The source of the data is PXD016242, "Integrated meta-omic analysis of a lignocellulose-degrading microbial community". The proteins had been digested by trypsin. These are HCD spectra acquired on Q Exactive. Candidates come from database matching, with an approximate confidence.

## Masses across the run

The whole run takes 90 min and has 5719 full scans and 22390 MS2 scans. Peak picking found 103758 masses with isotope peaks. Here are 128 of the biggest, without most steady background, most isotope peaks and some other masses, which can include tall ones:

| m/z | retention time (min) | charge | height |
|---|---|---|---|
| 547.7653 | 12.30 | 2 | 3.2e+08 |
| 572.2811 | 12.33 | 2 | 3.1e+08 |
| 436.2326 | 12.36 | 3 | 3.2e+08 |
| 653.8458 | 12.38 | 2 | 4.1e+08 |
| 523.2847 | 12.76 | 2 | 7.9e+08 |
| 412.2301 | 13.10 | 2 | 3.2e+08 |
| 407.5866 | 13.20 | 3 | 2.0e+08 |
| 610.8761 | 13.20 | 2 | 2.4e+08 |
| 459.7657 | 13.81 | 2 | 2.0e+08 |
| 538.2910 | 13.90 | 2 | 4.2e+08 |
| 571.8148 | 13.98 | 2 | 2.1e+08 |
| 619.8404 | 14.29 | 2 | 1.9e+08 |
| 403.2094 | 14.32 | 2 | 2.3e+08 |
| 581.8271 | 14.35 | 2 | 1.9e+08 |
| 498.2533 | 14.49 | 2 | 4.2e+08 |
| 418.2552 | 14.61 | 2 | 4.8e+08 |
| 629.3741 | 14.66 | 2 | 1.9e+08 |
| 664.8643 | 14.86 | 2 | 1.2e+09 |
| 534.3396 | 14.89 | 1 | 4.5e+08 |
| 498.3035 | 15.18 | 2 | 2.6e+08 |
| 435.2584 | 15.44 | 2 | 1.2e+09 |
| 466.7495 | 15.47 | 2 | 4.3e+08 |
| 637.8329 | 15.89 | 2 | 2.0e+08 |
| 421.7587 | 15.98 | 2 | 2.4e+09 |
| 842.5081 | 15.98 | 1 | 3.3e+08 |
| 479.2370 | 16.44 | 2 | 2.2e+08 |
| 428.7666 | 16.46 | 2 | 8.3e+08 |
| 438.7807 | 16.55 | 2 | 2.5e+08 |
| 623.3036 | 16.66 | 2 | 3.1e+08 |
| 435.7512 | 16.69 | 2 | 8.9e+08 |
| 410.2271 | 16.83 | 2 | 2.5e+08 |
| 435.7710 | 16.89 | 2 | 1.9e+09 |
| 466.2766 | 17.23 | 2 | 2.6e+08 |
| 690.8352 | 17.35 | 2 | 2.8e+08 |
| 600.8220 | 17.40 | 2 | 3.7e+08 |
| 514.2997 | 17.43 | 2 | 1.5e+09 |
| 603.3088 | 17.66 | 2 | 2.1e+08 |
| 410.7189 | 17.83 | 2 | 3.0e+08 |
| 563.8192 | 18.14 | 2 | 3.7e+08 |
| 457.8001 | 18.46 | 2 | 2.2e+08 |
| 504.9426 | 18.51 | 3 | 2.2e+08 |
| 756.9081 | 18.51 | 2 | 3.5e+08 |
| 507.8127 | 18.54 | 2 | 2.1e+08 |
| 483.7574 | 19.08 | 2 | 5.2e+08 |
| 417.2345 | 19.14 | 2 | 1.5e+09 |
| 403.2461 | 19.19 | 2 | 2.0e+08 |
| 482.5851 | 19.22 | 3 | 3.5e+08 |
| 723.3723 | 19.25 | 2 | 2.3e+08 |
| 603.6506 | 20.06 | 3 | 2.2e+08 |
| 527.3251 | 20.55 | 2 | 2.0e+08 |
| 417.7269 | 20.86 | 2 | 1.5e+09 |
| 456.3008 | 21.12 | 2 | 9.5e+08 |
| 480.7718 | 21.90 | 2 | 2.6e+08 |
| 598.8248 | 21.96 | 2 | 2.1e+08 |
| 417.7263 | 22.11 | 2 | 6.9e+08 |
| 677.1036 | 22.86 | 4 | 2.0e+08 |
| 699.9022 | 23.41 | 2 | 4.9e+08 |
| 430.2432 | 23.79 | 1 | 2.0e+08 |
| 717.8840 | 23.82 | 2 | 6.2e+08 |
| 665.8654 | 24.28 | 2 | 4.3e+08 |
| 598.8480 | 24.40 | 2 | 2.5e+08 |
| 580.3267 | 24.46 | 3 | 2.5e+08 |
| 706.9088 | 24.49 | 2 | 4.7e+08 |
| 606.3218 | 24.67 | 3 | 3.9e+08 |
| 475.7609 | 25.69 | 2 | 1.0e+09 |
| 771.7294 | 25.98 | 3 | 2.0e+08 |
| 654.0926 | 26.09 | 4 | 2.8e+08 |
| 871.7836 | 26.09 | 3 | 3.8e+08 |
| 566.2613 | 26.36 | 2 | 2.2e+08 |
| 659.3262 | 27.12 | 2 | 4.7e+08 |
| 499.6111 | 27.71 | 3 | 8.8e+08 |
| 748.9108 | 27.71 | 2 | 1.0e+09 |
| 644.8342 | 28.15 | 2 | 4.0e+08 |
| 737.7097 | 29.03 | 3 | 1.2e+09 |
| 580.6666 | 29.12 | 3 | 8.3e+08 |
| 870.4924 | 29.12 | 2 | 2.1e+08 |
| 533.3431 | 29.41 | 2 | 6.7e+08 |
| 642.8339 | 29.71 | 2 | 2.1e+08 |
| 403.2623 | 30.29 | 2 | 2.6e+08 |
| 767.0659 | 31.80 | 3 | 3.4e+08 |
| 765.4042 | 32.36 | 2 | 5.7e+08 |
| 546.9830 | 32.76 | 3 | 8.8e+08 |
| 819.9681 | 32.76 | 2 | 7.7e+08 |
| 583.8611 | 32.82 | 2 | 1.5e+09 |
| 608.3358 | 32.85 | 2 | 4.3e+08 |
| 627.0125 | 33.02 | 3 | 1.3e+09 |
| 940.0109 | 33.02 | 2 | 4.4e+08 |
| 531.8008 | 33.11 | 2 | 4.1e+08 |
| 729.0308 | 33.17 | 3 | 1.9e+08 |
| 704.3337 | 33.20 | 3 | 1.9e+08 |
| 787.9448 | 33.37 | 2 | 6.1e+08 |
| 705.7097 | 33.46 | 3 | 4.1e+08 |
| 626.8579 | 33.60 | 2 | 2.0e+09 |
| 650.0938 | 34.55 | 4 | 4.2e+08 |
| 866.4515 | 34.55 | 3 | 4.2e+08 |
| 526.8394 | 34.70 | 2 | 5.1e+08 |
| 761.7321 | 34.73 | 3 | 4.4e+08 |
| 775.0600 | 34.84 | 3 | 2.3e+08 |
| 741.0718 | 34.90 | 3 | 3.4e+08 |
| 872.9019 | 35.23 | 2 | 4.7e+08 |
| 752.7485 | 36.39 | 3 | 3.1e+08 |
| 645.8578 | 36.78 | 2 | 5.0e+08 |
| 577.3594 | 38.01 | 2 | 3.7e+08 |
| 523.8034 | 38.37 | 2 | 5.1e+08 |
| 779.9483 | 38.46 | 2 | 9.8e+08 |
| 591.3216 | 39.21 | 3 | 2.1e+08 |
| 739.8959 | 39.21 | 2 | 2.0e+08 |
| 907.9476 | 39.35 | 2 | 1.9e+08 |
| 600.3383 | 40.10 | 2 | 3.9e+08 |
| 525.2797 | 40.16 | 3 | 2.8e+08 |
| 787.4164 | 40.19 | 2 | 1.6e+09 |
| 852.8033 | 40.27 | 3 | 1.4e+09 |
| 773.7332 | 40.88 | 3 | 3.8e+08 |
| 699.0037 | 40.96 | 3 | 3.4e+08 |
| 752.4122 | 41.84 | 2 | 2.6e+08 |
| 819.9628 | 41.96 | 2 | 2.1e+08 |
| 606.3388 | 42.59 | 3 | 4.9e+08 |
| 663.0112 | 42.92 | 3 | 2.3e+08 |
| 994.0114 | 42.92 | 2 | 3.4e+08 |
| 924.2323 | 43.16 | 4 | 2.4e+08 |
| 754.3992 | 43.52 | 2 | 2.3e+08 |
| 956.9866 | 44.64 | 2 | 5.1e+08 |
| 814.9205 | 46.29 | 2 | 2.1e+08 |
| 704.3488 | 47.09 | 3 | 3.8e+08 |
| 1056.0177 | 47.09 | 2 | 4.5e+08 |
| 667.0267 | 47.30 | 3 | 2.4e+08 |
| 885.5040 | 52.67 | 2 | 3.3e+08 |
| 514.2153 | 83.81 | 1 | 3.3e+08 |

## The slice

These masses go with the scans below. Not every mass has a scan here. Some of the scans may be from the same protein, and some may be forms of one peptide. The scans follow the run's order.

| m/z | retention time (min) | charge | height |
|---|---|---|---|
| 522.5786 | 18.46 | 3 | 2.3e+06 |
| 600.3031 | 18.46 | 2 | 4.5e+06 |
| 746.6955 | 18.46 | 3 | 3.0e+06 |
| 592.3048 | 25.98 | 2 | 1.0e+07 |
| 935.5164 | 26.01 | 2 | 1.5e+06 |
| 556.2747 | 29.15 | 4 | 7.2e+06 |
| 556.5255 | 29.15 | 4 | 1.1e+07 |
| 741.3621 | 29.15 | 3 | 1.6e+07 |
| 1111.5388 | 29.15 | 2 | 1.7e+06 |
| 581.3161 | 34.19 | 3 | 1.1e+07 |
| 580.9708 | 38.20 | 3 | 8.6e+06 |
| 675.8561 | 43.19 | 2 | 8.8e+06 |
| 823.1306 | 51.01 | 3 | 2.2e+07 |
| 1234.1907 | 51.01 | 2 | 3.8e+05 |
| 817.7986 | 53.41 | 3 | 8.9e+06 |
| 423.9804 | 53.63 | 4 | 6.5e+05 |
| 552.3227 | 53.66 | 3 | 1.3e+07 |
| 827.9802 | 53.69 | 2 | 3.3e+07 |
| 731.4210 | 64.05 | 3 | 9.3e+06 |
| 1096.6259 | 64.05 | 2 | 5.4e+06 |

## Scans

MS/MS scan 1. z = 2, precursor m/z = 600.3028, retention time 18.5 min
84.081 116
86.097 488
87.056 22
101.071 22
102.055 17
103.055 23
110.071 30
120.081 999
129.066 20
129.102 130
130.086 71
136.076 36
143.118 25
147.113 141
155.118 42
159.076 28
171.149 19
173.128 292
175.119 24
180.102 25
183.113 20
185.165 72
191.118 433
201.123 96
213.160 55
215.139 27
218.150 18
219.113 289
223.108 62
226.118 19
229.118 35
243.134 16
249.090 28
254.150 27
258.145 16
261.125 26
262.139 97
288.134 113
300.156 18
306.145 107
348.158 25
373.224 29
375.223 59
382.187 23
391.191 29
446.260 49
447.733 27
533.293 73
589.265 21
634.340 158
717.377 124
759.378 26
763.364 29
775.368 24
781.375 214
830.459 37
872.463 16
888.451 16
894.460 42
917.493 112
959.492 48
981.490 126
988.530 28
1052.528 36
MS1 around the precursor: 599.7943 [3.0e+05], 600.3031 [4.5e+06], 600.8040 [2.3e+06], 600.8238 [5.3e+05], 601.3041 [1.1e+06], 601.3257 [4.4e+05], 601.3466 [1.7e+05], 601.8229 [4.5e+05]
Possible sequences:
- FASIM(ox)TSALDK (secure)
Explained peaks:
  120.081 imm(F)
  86.097 imm(L/I)
  191.118 a2
  173.128 int SI-CO
  219.113 b2
  781.375 y7
  634.340 y6
  147.113 y1
  129.102 y1-H2O
  981.490 y9
  717.377 y7-CH4SO
  84.081 imm(K-NH3)
  288.134 b3-H2O
  917.493 y9-CH4SO
  306.145 b3
  262.139 y2
  201.123 int SI
  533.293 y5
  130.086 y1-NH3
  375.223 y3
  446.260 y4
  894.460 y8
  830.459 y8-CH4SO
  1052.528 y10
  229.118 int LD
  763.364 y7-H2O
  391.191 y7++
  988.530 y10-CH4SO
  249.090 int M(ox)T
  159.076 int AS
  447.733 y8++
  261.125 int IM(ox)
  348.158 int SIM(ox)
  382.187 y7-H2O++
  183.113 int SI-H2O
  300.156 int ALD
  258.145 y5-H2O++

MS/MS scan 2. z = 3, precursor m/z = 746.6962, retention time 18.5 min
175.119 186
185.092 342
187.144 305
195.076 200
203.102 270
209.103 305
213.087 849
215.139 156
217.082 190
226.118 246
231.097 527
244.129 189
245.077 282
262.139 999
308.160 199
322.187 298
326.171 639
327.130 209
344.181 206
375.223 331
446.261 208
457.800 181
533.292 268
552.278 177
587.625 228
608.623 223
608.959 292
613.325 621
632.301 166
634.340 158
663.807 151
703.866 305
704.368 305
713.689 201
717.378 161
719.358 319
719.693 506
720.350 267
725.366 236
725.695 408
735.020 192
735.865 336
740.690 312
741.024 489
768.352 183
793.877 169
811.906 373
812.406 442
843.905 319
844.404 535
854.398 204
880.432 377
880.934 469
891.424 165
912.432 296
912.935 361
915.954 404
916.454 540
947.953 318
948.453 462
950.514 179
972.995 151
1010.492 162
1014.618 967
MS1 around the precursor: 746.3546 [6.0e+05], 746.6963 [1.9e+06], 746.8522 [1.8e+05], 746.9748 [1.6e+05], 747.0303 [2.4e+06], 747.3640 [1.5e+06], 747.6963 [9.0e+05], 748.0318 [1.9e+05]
Compared with scan 1, the neutral mass is about 1038.48 Da heavier. The peaks in common include scan 1's y2, y3, y4, y5 and y6.
Possible sequences:
- ETIAHTDDRFASIM(ox)TSALDK (secure)
Explained peaks:
  262.139 y2
  213.087 b2-H2O
  326.171 b3-H2O
  916.454 y17-CH4SO++ 13C
  844.404 y15++ 13C
  231.097 b2
  741.024 precursor-NH3+++
  880.934 y16-CH4SO++ 13C
  948.453 y17++ 13C
  812.406 y15-CH4SO++ 13C
  725.695 precursor-CH4SO+++ 13C
  915.954 y17-CH4SO++
  880.432 y16-CH4SO++
  811.906 y15-CH4SO++
  912.935 y16++ 13C
  735.865 y13++
  375.223 y3
  843.905 y15++
  947.953 y17++
  740.690 precursor-H2O+++
  704.368 y13-CH4SO++ 13C
  703.866 y13-CH4SO++
  322.187 int IAH
  912.432 y16++
  203.102 a2
  533.292 y5
  720.350 b13-H2O++
  725.366 precursor-CH4SO+++
  446.261 y4
  344.181 b3
  244.129 y2-H2O
  768.352 b7
  552.278 b5
  632.301 y17+++
  717.378 y7-CH4SO
  634.340 y6
  663.807 b12-H2O++

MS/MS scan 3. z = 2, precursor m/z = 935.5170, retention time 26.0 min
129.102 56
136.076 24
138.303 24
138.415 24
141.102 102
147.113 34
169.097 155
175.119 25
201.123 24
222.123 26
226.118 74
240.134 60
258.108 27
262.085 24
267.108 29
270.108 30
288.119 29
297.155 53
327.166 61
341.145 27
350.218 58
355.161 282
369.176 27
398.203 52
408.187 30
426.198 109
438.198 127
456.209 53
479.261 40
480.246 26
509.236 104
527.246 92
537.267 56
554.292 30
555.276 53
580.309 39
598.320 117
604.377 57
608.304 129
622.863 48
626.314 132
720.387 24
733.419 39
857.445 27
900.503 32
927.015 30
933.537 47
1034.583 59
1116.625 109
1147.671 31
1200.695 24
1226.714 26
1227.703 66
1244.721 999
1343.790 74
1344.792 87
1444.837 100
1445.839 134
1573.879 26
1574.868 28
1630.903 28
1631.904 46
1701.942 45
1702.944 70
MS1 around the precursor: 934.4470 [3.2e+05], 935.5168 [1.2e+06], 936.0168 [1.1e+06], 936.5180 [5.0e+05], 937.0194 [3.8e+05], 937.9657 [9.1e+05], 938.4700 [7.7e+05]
Possible sequences:
- APAGETVPLTSIESTLRK (secure)
Explained peaks:
  1244.721 y11
  355.161 int PAGE
  169.097 b2
  1445.839 y13 13C
  626.314 b7
  608.304 b7-H2O
  598.320 a7
  426.198 b5
  509.236 b6-H2O
  141.102 a2
  1444.837 y13
  527.246 b6
  1344.792 y12 13C
  1343.790 y12
  226.118 int PAG
  1702.944 y16 13C
  1227.703 y11-NH3
  240.134 b3
  1034.583 y9
  604.377 y5
  129.102 y1-H2O
  555.276 int PAGETV
  456.209 int PAGET
  297.155 b4
  398.203 a5
  622.863 y11++
  933.537 y8
  1631.904 y15 13C
  1701.942 y16
  733.419 y6
  147.113 y1
  1147.671 y10
  408.187 b5-H2O
  270.108 int GET-H2O
  288.119 int GET
  1630.903 y15
  258.108 int AGE
  222.123 b3-H2O
  1573.879 y14
  1226.714 y11-H2O
  201.123 int TV

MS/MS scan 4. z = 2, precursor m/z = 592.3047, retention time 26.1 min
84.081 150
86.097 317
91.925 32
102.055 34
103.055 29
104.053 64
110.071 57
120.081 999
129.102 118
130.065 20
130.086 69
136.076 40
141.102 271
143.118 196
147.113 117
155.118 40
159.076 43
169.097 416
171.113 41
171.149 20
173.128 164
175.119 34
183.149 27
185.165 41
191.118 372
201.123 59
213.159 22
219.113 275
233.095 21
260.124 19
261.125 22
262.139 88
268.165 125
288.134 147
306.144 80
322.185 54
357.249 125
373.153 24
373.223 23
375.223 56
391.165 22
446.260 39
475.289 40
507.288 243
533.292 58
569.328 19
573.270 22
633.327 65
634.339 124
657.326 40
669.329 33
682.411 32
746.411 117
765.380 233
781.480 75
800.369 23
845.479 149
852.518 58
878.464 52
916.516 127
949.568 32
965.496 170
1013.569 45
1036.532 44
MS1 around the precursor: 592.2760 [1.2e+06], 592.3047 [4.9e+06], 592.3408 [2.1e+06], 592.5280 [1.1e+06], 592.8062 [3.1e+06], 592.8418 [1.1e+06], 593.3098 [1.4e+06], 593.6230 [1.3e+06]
Relative to scan 1, the neutral mass is about 16.00 Da lighter. Shared peaks include scan 1's b2, b3, y1, y2, y3, y4, y5 and y6. Shifted by that mass: that scan's y7 to 765.380, y8 to 878.464, y9 to 965.496, y10 to 1036.532.
Possible sequences:
- FASIMTSALDK (secure)
Explained peaks:
  120.081 imm(F)
  191.118 a2
  86.097 imm(L/I)
  219.113 b2
  765.380 y7
  965.496 y9
  173.128 int SI-CO
  84.081 imm(K-NH3)
  288.134 b3-H2O
  634.339 y6
  129.102 y1-H2O
  147.113 y1
  262.139 y2
  306.144 b3
  130.086 y1-NH3
  104.053 imm(M)
  201.123 int SI
  533.292 y5
  375.223 y3
  878.464 y8
  1036.532 y10
  159.076 int AS
  446.260 y4
  391.165 int MTSA
  233.095 int MT
  260.124 int TSA

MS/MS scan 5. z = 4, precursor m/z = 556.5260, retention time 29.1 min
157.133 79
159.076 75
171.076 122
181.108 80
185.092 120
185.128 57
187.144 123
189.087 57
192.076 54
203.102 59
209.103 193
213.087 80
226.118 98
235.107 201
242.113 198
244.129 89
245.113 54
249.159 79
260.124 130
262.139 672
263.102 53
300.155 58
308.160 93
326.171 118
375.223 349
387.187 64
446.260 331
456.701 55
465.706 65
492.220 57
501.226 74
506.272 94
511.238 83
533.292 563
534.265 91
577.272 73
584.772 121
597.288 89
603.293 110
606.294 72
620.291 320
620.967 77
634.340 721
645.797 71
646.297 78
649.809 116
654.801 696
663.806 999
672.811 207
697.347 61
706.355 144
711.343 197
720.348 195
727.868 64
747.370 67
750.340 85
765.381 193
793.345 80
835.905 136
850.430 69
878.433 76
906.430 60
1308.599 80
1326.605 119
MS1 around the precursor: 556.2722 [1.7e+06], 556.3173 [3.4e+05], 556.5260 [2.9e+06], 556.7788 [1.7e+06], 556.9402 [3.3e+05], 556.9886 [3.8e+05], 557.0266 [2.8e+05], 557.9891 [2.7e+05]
Possible sequences:
- ETIAHTDDRFASIMTSALDK with an M+1 precursor (secure)
Explained peaks:
  663.806 b12-H2O++
  634.340 y6
  262.139 y2
  533.292 y5
  375.223 y3
  446.260 y4
  620.291 b11-H2O++
  672.811 b12++
  242.113 int TSA-H2O
  720.348 b13-H2O++
  209.103 int AH
  765.381 y7
  835.905 y15++
  260.124 int TSA
  171.076 int TS-H2O
  584.772 b10-H2O++
  1326.605 b12-H2O
  326.171 b3-H2O
  603.293 y16+++
  534.265 b5-H2O
  244.129 y2-H2O
  750.340 b7-H2O
  511.238 b9-H2O++
  181.108 int AH-CO
  213.087 b2-H2O
  157.133 int IA-CO
  159.076 int AS
  747.370 y7-H2O
  387.187 int SALD
  727.868 y13++
  203.102 a2
  300.155 int ALD
  189.087 int TS
  185.128 int IA
  245.113 y2-NH3

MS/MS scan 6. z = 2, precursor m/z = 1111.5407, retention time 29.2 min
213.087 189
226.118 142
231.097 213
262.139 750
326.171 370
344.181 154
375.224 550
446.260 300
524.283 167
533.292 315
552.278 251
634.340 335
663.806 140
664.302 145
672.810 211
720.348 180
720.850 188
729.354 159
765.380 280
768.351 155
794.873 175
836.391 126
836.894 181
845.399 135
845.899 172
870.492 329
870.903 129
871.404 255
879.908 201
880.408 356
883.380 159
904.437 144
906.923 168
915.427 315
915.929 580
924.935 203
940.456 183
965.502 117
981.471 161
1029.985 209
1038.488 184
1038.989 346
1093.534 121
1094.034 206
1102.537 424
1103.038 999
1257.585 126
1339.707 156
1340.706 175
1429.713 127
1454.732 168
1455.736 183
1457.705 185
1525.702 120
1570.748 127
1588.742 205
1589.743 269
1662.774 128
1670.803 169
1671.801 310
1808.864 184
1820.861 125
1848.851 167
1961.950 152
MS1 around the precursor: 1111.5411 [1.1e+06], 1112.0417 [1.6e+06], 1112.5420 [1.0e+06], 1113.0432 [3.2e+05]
Compared with scan 2, this peptide measures about 16.00 Da lighter. Recurring here: scan 2's b3, b5, b7, y2, y3, y4, y5 and y6. Shifted by that mass, divided by the ion's charge: scan 2's y16++ to 904.437.
Possible sequences:
- ETIAHTDDRFASIMTSALDK (secure)
Explained peaks:
  1103.038 precursor-H2O++ 13C
  262.139 y2
  915.929 b17-H2O++ 13C
  375.224 y3
  1102.537 precursor-H2O++
  326.171 b3-H2O
  880.408 b16-NH3++
  1038.989 b19++ 13C
  634.340 y6
  533.292 y5
  915.427 b17-H2O++
  1671.801 y15 13C
  446.260 y4
  765.380 y7
  1589.743 b14 13C
  552.278 b5
  231.097 b2
  672.810 b12++
  1588.742 b14
  879.908 b16-H2O++
  213.087 b2-H2O
  720.850 b13-H2O++ 13C
  1457.705 b13
  1038.488 b19++
  1455.736 y13 13C
  836.894 b15-H2O++ 13C
  720.348 b13-H2O++
  1340.706 y12 13C
  794.873 b14++
  845.899 b15++ 13C
  1670.803 y15
  1454.732 y13
  524.283 a5
  729.354 b13++
  883.380 b8
  1339.707 y12
  768.351 b7
  344.181 b3
  664.302 b12-NH3++
  904.437 y16++
  663.806 b12-H2O++
  845.399 b15++
  1429.713 a13
  836.391 b15-H2O++
  1257.585 b11
  965.502 y9

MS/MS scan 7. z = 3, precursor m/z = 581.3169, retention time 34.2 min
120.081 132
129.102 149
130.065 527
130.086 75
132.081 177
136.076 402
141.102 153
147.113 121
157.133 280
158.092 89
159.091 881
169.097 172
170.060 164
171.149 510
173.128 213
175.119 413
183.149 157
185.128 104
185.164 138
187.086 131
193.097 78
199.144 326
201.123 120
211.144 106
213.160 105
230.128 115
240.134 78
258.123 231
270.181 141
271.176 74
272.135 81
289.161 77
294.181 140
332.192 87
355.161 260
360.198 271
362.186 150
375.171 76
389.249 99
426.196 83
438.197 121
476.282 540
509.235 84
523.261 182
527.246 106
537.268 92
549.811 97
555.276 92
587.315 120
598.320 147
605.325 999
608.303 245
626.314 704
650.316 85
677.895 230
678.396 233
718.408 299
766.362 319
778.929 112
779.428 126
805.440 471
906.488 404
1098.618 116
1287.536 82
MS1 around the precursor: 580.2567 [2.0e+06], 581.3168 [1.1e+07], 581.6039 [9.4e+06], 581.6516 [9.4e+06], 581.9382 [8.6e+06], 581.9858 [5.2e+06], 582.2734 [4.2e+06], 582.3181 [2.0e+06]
Compared with scan 3, this peptide measures about 128.09 Da lighter. Shared peaks include scan 3's b2, b3, b5, b6 and b7. Shifted by that mass: that scan's y5 to 476.282 (y4 here), y6 to 605.325 (y5 here), y8 to 805.440 (y7 here), y9 to 906.488 (y8 here).
Possible sequences:
- APAGETVPLTSIESTLR (secure)
Explained peaks:
  605.325 y5
  626.314 b7
  476.282 y4
  805.440 y7
  175.119 y1
  906.488 y8
  718.408 y6
  355.161 int PAGE
  608.303 b7-H2O
  169.097 b2
  141.102 a2
  598.320 a7
  587.315 y5-H2O
  1098.618 y10-H2O
  230.128 y4-NH3++
  527.246 b6
  389.249 y3
  549.811 y10-H2O++
  555.276 int PAGETV
  158.092 y1-NH3
  509.235 b6-H2O
  426.196 b5
  240.134 b3
  271.176 y2-NH3

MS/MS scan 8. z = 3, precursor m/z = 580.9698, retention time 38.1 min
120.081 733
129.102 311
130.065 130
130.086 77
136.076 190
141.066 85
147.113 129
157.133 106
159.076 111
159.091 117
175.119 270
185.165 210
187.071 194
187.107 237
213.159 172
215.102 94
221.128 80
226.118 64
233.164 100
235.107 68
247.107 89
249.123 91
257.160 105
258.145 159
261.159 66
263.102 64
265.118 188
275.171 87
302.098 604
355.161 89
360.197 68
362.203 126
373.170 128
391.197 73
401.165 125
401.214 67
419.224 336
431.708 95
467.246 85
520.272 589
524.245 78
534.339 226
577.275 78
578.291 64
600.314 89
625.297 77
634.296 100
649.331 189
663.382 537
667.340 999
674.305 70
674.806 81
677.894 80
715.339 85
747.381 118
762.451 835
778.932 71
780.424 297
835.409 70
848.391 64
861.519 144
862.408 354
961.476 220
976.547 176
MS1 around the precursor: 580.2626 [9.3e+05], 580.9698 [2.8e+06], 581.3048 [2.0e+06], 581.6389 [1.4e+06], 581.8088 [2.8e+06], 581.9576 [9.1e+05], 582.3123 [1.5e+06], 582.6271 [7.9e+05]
Possible sequences:
- FDKWGIDVIFTGSQK (secure)
Explained peaks:
  667.340 y6
  120.081 imm(F)
  520.272 y5
  862.408 b7
  419.224 y4
  129.102 y1-H2O
  780.424 y7
  187.107 int DV-CO
  961.476 b8
  185.165 int VI-CO
  649.331 y6-H2O
  213.159 int VI
  258.145 y2-NH3
  147.113 y1
  362.203 y3
  747.381 b6
  159.091 imm(W)
  159.076 int TG
  257.160 y2-H2O
  634.296 b5
  233.164 int IF-CO
  431.708 b7++
  215.102 int DV
  249.123 int FT
  275.171 y2
  141.066 int TG-H2O
  221.128 int FT-CO
  577.275 b4
  130.086 y1-NH3
  391.197 b3
  235.107 a2
  401.214 y4-H2O
  261.159 int IF
  263.102 b2

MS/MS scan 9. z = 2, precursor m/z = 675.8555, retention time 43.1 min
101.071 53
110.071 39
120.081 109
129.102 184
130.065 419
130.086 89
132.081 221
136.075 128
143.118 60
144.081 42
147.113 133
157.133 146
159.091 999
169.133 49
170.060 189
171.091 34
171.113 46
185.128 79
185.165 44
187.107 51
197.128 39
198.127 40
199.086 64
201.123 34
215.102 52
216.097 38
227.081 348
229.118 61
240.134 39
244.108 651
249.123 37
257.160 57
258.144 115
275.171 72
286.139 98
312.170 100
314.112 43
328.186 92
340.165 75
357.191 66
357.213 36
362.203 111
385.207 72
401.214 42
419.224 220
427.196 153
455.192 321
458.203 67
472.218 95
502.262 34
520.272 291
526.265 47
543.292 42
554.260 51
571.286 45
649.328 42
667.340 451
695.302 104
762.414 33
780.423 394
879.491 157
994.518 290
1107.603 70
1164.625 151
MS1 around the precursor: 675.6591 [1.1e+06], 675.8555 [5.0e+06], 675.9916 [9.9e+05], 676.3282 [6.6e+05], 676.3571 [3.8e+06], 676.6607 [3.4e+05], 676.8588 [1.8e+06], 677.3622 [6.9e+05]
Compared with scan 8, the neutral mass is about 390.19 Da lighter. Shared peaks include that scan's y1, y2, y3, y4, y5, y6 and y7. Moved by the same mass: scan 8's b5 to 244.108 (b2 here), b6 to 357.191 (b3 here), b7 to 472.218 (b4 here), b8 to 571.286 (b5 here).
Possible sequences:
- WGIDVIFTGSQK (secure)
Explained peaks:
  159.091 imm(W)
  244.108 b2
  667.340 y6
  780.423 y7
  520.272 y5
  994.518 y9
  419.224 y4
  129.102 y1-H2O
  879.491 y8
  1164.625 y11
  147.113 y1
  258.144 y2-NH3
  362.203 y3
  120.081 imm(F)
  286.139 int GID
  472.218 b4
  328.186 int IDV
  130.086 y1-NH3
  385.207 int GIDV
  275.171 y2
  1107.603 y10
  357.191 b3
  229.118 int ID
  143.118 int GI-CO
  257.160 y2-H2O
  101.071 imm(Q)
  215.102 int DV
  187.107 int DV-CO
  171.113 int GI
  571.286 b5
  543.292 a5
  401.214 y4-H2O
  649.328 y6-H2O
  216.097 int SQ
  249.123 int FT
  201.123 int ID-CO
  502.262 y5-H2O
  762.414 y7-H2O

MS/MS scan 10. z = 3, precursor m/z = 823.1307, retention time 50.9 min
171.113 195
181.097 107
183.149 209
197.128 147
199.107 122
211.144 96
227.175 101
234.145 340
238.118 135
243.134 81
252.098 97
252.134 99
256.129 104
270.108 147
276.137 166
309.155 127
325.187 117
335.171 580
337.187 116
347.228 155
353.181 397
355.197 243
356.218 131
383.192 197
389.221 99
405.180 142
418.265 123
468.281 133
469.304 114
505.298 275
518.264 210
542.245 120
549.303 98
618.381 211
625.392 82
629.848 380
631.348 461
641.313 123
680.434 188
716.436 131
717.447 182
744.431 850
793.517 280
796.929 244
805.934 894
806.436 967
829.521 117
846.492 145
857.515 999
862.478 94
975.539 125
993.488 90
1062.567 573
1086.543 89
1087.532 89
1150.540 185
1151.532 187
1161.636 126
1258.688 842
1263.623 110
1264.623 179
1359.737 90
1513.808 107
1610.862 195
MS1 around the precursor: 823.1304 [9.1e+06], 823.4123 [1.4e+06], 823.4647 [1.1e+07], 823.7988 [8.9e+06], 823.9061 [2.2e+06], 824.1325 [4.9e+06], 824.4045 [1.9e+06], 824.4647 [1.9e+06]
Possible sequences:
- M(ox)KELLLIPGPTPVSEEVLSALSK (secure)
Explained peaks:
  857.515 b7
  806.436 y16++ 13C
  805.934 y16++
  744.431 b6
  1258.688 y12
  1062.567 y10
  631.348 b5
  353.181 int PGPT
  629.848 y12++
  234.145 y2
  793.517 b7-CH4SO
  505.298 y5
  796.929 y16-H2O++
  618.381 y6
  518.264 b4
  183.149 int IP-CO
  171.113 int PT-CO
  1610.862 y16
  680.434 b6-CH4SO
  717.447 y7
  276.137 b2
  347.228 y3
  197.128 int PV
  846.492 y8
  405.180 b3
  238.118 int GPT-H2O
  716.436 a6
  356.218 int ELL
  1161.636 y11
  975.539 y9
  641.313 int PVSEEV
  418.265 y4
  199.107 int PT
  542.245 int PVSEE
  829.521 a7
  469.304 int ELLL
  1513.808 y15
  181.097 int PT-H2O
  256.129 int GPT
  227.175 int LL
  252.134 int PGP
  549.303 int PGPTPV
  211.144 int IP
  862.478 y17++
  1359.737 y13
  243.134 int EL

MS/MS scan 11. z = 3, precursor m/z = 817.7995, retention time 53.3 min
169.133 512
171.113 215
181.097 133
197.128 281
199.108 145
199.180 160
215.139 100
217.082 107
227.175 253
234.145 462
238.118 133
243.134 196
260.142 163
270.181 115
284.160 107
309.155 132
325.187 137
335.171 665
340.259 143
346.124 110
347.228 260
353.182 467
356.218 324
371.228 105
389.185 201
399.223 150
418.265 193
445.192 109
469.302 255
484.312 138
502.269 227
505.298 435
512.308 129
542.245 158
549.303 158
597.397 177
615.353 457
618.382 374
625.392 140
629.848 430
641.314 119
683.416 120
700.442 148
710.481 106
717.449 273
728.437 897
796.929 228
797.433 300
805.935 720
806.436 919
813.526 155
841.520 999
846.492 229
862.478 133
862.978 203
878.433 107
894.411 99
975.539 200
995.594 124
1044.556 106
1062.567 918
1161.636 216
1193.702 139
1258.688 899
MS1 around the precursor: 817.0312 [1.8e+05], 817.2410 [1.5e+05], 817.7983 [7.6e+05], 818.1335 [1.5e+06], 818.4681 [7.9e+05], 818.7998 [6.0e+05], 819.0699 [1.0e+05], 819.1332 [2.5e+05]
Against scan 10, this peptide measures about 15.99 Da lighter. Recurring here: scan 10's y8, y9, y10, y11, y12, y12++, y16++ and y17++. Shifted by that mass: scan 10's b2 to 260.142, b3 to 389.185, b4 to 502.269, b5 to 615.353, b6 to 728.437.
Possible sequences:
- MKELLLIPGPTPVSEEVLSALSK (secure)
Explained peaks:
  841.520 b7
  806.436 y16++ 13C
  1062.567 y10
  1258.688 y12
  728.437 b6
  805.935 y16++
  169.133 int PV-CO
  353.182 int PGPT
  234.145 y2
  615.353 b5
  505.298 y5
  629.848 y12++
  618.382 y6
  356.218 int ELL
  797.433 y16-H2O++ 13C
  197.128 int PV
  717.449 y7
  347.228 y3
  469.302 int ELLL
  227.175 int LL
  846.492 y8
  796.929 y16-H2O++
  502.269 b4
  1161.636 y11
  171.113 int PT-CO
  862.978 y17++ 13C
  389.185 b3
  975.539 y9
  243.134 int EL
  418.265 y4
  260.142 b2
  199.180 int LL-CO
  542.245 int PVSEE
  549.303 int PGPTPV
  813.526 a7
  700.442 a6
  199.108 int PT
  340.259 int LLL
  1193.702 b11
  484.312 int KELL
  862.478 y17++
  181.097 int PT-H2O
  995.594 b9
  641.314 int PVSEEV
  346.124 int SEE
  445.192 int VSEE
  217.082 int SE
  284.160 int PVS
  1044.556 y10-H2O
  371.228 int KEL
  215.139 int EL-CO

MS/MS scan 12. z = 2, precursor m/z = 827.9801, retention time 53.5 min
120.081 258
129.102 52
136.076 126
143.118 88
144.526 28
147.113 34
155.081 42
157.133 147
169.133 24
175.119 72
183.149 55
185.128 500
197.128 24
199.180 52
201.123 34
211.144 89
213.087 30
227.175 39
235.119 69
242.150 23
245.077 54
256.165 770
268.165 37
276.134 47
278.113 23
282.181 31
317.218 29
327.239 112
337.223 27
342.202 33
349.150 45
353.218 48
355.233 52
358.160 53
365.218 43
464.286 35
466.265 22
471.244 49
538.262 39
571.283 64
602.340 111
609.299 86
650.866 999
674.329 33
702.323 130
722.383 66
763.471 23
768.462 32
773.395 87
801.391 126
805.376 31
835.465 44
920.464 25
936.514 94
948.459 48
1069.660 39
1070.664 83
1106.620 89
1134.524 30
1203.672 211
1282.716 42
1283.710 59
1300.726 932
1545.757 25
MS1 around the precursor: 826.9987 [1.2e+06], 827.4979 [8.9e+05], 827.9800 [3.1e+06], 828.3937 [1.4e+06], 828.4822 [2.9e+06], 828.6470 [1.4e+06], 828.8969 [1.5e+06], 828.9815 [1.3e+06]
Possible sequences:
- ALAVPPGLTLLAFSER (secure)
Explained peaks:
  650.866 y12++
  1300.726 y12
  256.165 b3
  185.128 b2
  120.081 imm(F)
  1203.672 y11
  157.133 a2
  327.239 a4
  602.340 y11++
  936.514 y8
  1106.620 y10
  609.299 y5
  175.119 y1
  722.383 y6
  1283.710 y12-H2O 13C
  355.233 b4
  835.465 y7
  365.218 int AVPP
  1282.716 y12-H2O
  155.081 int PG
  538.262 y4
  268.165 int AVP
  337.223 b4-H2O
  169.133 int VP-CO
  197.128 int VP
  466.265 int PPGLT
Apparently also in the isolation window: LIDEIPIITVAASVAK (2+, m/z 827.00): y1 147.113, b2 227.175, y3 317.218, b3 342.202, b4 471.244, y11 1069.660

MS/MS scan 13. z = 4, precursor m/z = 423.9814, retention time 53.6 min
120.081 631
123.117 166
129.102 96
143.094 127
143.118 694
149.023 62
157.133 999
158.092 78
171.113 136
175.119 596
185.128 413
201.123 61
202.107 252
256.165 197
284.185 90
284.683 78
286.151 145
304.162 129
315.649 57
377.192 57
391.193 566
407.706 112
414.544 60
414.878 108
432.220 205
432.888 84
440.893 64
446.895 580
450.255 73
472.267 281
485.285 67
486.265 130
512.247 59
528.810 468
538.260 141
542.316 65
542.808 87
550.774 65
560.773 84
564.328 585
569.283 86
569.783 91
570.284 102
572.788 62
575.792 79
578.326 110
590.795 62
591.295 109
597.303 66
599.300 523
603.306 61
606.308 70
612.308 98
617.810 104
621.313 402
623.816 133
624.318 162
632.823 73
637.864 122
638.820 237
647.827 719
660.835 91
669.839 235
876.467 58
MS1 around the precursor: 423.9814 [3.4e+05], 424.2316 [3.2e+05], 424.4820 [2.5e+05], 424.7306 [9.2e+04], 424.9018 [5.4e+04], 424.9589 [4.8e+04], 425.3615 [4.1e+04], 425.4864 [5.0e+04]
Possible sequences: unassigned

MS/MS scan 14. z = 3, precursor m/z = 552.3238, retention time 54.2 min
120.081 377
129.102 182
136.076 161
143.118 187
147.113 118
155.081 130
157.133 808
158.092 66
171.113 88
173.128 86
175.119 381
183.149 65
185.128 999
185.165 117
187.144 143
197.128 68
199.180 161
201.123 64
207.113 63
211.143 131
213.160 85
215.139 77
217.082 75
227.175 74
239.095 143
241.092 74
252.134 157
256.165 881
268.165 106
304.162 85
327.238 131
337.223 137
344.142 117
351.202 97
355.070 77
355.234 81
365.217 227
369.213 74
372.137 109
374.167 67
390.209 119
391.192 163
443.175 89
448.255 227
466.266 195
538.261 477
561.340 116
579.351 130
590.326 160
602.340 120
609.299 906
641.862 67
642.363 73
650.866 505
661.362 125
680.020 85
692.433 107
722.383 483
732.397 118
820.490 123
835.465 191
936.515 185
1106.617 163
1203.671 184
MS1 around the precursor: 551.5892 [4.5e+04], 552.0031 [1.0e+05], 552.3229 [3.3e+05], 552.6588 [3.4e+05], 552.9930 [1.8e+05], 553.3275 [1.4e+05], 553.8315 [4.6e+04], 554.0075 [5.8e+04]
The same neutral mass as scan 12, at another charge. Recurring here: scan 12's y5, y6, y7, y8, y10, y11, y11++ and y12++.
Possible sequences:
- ALAVPPGLTLLAFSER (secure)
Explained peaks:
  185.128 b2
  609.299 y5
  256.165 b3
  157.133 a2
  650.866 y12++
  722.383 y6
  538.261 y4
  175.119 y1
  120.081 imm(F)
  365.217 int AVPP
  466.266 int PPGLT
  835.465 y7
  143.118 int AV-CO
  936.515 y8
  1203.671 y11
  1106.617 y10
  391.192 y3
  199.180 int LL-CO
  252.134 int PPG
  187.144 int LT-CO
  337.223 b4-H2O
  327.238 a4
  155.081 int PG
  579.351 int PPGLTL
  820.490 b9
  602.340 y11++
  268.165 int AVP
  351.202 int VPPG
  171.113 int AV
  304.162 y2
  355.234 b4
  215.139 int LT
  217.082 int SE
  369.213 int PGLT
  227.175 int LL
  642.363 y12-H2O++ 13C
  197.128 int VP
  374.167 y3-NH3
  641.862 y12-H2O++
  158.092 y1-NH3

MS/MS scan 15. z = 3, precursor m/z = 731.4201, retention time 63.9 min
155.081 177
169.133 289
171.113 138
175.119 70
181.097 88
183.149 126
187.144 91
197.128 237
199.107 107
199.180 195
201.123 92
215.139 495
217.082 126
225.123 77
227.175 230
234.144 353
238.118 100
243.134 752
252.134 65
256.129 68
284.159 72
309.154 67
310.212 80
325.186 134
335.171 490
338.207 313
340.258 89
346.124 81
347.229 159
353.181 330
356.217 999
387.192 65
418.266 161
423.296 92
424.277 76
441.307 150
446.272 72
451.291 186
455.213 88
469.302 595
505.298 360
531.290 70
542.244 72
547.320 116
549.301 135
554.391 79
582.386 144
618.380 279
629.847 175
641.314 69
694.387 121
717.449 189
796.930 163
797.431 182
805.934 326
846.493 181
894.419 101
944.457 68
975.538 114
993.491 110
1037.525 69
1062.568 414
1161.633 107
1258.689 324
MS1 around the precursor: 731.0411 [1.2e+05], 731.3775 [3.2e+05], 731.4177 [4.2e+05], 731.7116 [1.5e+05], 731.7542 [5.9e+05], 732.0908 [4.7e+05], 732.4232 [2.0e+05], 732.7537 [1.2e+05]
Against scan 11, the neutral mass is about 259.14 Da lighter. Recurring here: scan 11's y7, y8, y9, y10, y11, y12, y12++ and y16++. Shifted by that mass: scan 11's b4 to 243.134 (b2 here), b5 to 356.217 (b3 here), b6 to 469.302 (b4 here), b7 to 582.386 (b5 here).
Possible sequences:
- ELLLIPGPTPVSEEVLSALSK (secure)
Explained peaks:
  356.217 b3
  243.134 b2
  469.302 b4
  215.139 a2
  1062.568 y10
  505.298 y5
  234.144 y2
  353.181 int PGPT
  805.934 y16++
  1258.689 y12
  338.207 b3-H2O
  169.133 int PV-CO
  618.380 y6
  197.128 int PV
  227.175 int LL
  199.180 int LL-CO
  717.449 y7
  451.291 b4-H2O
  797.431 y16-H2O++ 13C
  846.493 y8
  155.081 int PG
  629.847 y12++
  796.930 y16-H2O++
  418.266 y4
  347.229 y3
  441.307 a4
  582.386 b5
  171.113 int PT-CO
  549.301 int PGPTPV
  217.082 int SE
  975.538 y9
  199.107 int PT
  1161.633 y11
  238.118 int GPT-H2O
  201.123 y4-NH3++
  340.258 int LLL
  181.097 int PT-H2O
  346.124 int SEE
  554.391 a5
  225.123 b2-H2O
  542.244 int PVSEE
  284.159 int PVS
  641.314 int PVSEEV
  256.129 int GPT
  252.134 int PGP

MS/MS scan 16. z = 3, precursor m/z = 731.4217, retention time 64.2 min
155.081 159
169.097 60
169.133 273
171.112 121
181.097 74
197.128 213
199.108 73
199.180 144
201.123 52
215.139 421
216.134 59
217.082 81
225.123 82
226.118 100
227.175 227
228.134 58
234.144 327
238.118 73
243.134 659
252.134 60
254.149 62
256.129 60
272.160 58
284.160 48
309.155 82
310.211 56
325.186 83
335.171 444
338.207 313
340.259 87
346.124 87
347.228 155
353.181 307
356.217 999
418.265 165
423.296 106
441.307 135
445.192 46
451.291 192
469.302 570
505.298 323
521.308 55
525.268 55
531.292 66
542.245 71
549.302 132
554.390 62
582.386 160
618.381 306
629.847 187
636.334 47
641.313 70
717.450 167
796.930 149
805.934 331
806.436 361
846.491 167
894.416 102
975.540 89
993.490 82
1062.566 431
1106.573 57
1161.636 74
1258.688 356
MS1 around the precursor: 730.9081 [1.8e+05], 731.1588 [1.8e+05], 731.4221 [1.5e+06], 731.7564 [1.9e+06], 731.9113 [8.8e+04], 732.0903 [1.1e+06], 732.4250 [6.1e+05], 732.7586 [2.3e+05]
The same precursor as scan 15 and at about the same time. The peaks in common include scan 15's y7, y8, y9, y10, y11, y12, y12++ and y16++.
Possible sequences:
- ELLLIPGPTPVSEEVLSALSK (secure)
Explained peaks:
  356.217 b3
  243.134 b2
  469.302 b4
  1062.566 y10
  215.139 a2
  806.436 y16++ 13C
  1258.688 y12
  805.934 y16++
  234.144 y2
  505.298 y5
  338.207 b3-H2O
  353.181 int PGPT
  618.381 y6
  169.133 int PV-CO
  227.175 int LL
  197.128 int PV
  451.291 b4-H2O
  629.847 y12++
  717.450 y7
  846.491 y8
  418.265 y4
  582.386 b5
  155.081 int PG
  347.228 y3
  796.930 y16-H2O++
  199.180 int LL-CO
  441.307 a4
  549.302 int PGPTPV
  171.112 int PT-CO
  975.540 y9
  340.259 int LLL
  346.124 int SEE
  225.123 b2-H2O
  217.082 int SE
  181.097 int PT-H2O
  1161.636 y11
  199.108 int PT
  238.118 int GPT-H2O
  542.245 int PVSEE
  641.313 int PVSEEV
  254.149 int LSA-H2O
  554.390 a5
  252.134 int PGP
  256.129 int GPT
  216.134 y2-H2O
  272.160 int LSA
  201.123 y4-NH3++
  284.160 int PVS
  445.192 int VSEE

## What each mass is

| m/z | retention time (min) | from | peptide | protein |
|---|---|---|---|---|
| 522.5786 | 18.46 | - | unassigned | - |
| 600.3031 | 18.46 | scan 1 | FASIM(ox)TSALDK | Alanine--glyoxylate aminotransferase 1 (B5Y5X4) |
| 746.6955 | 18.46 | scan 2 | ETIAHTDDRFASIM(ox)TSALDK | Alanine--glyoxylate aminotransferase 1 (B5Y5X4) |
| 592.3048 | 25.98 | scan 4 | FASIMTSALDK | Alanine--glyoxylate aminotransferase 1 (B5Y5X4) |
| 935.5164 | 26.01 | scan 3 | APAGETVPLTSIESTLRK | Alanine--glyoxylate aminotransferase 1 (B5Y5X4) |
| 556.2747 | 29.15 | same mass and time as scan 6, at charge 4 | ETIAHTDDRFASIMTSALDK | Alanine--glyoxylate aminotransferase 1 (B5Y5X4) |
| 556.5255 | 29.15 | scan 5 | ETIAHTDDRFASIMTSALDK with an M+1 precursor | Alanine--glyoxylate aminotransferase 1 (B5Y5X4) |
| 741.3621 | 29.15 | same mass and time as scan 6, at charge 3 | ETIAHTDDRFASIMTSALDK | Alanine--glyoxylate aminotransferase 1 (B5Y5X4) |
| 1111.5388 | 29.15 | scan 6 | ETIAHTDDRFASIMTSALDK | Alanine--glyoxylate aminotransferase 1 (B5Y5X4) |
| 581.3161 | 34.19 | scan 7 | APAGETVPLTSIESTLR | Alanine--glyoxylate aminotransferase 1 (B5Y5X4) |
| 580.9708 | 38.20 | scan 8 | FDKWGIDVIFTGSQK | Alanine--glyoxylate aminotransferase 1 (B5Y5X4) |
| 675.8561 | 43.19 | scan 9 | WGIDVIFTGSQK | Alanine--glyoxylate aminotransferase 1 (B5Y5X4) |
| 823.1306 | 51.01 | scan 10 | M(ox)KELLLIPGPTPVSEEVLSALSK | Alanine--glyoxylate aminotransferase 1 (B5Y5X4) |
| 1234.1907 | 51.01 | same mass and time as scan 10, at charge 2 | M(ox)KELLLIPGPTPVSEEVLSALSK | Alanine--glyoxylate aminotransferase 1 (B5Y5X4) |
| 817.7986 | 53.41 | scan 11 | MKELLLIPGPTPVSEEVLSALSK | Alanine--glyoxylate aminotransferase 1 (B5Y5X4) |
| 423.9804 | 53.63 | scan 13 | unassigned | - |
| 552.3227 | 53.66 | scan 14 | ALAVPPGLTLLAFSER | Alanine--glyoxylate aminotransferase 1 (B5Y5X4) |
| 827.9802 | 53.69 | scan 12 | ALAVPPGLTLLAFSER | Alanine--glyoxylate aminotransferase 1 (B5Y5X4) |
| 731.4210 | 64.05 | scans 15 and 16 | ELLLIPGPTPVSEEVLSALSK | Alanine--glyoxylate aminotransferase 1 (B5Y5X4) |
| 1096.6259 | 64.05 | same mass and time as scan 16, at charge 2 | ELLLIPGPTPVSEEVLSALSK | Alanine--glyoxylate aminotransferase 1 (B5Y5X4) |

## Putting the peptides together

- Scans 1, 2, 3, 4, 5, 6, 7, 8, 9, 10, 11, 12, 14, 15 and 16: 9 peptides of Alanine--glyoxylate aminotransferase 1 (COPRO5265_1352, B5Y5X4, Coprothermobacter proteolyticus). These scans cover residues 1-43, 108-125 and 177-207 of its 376 residues.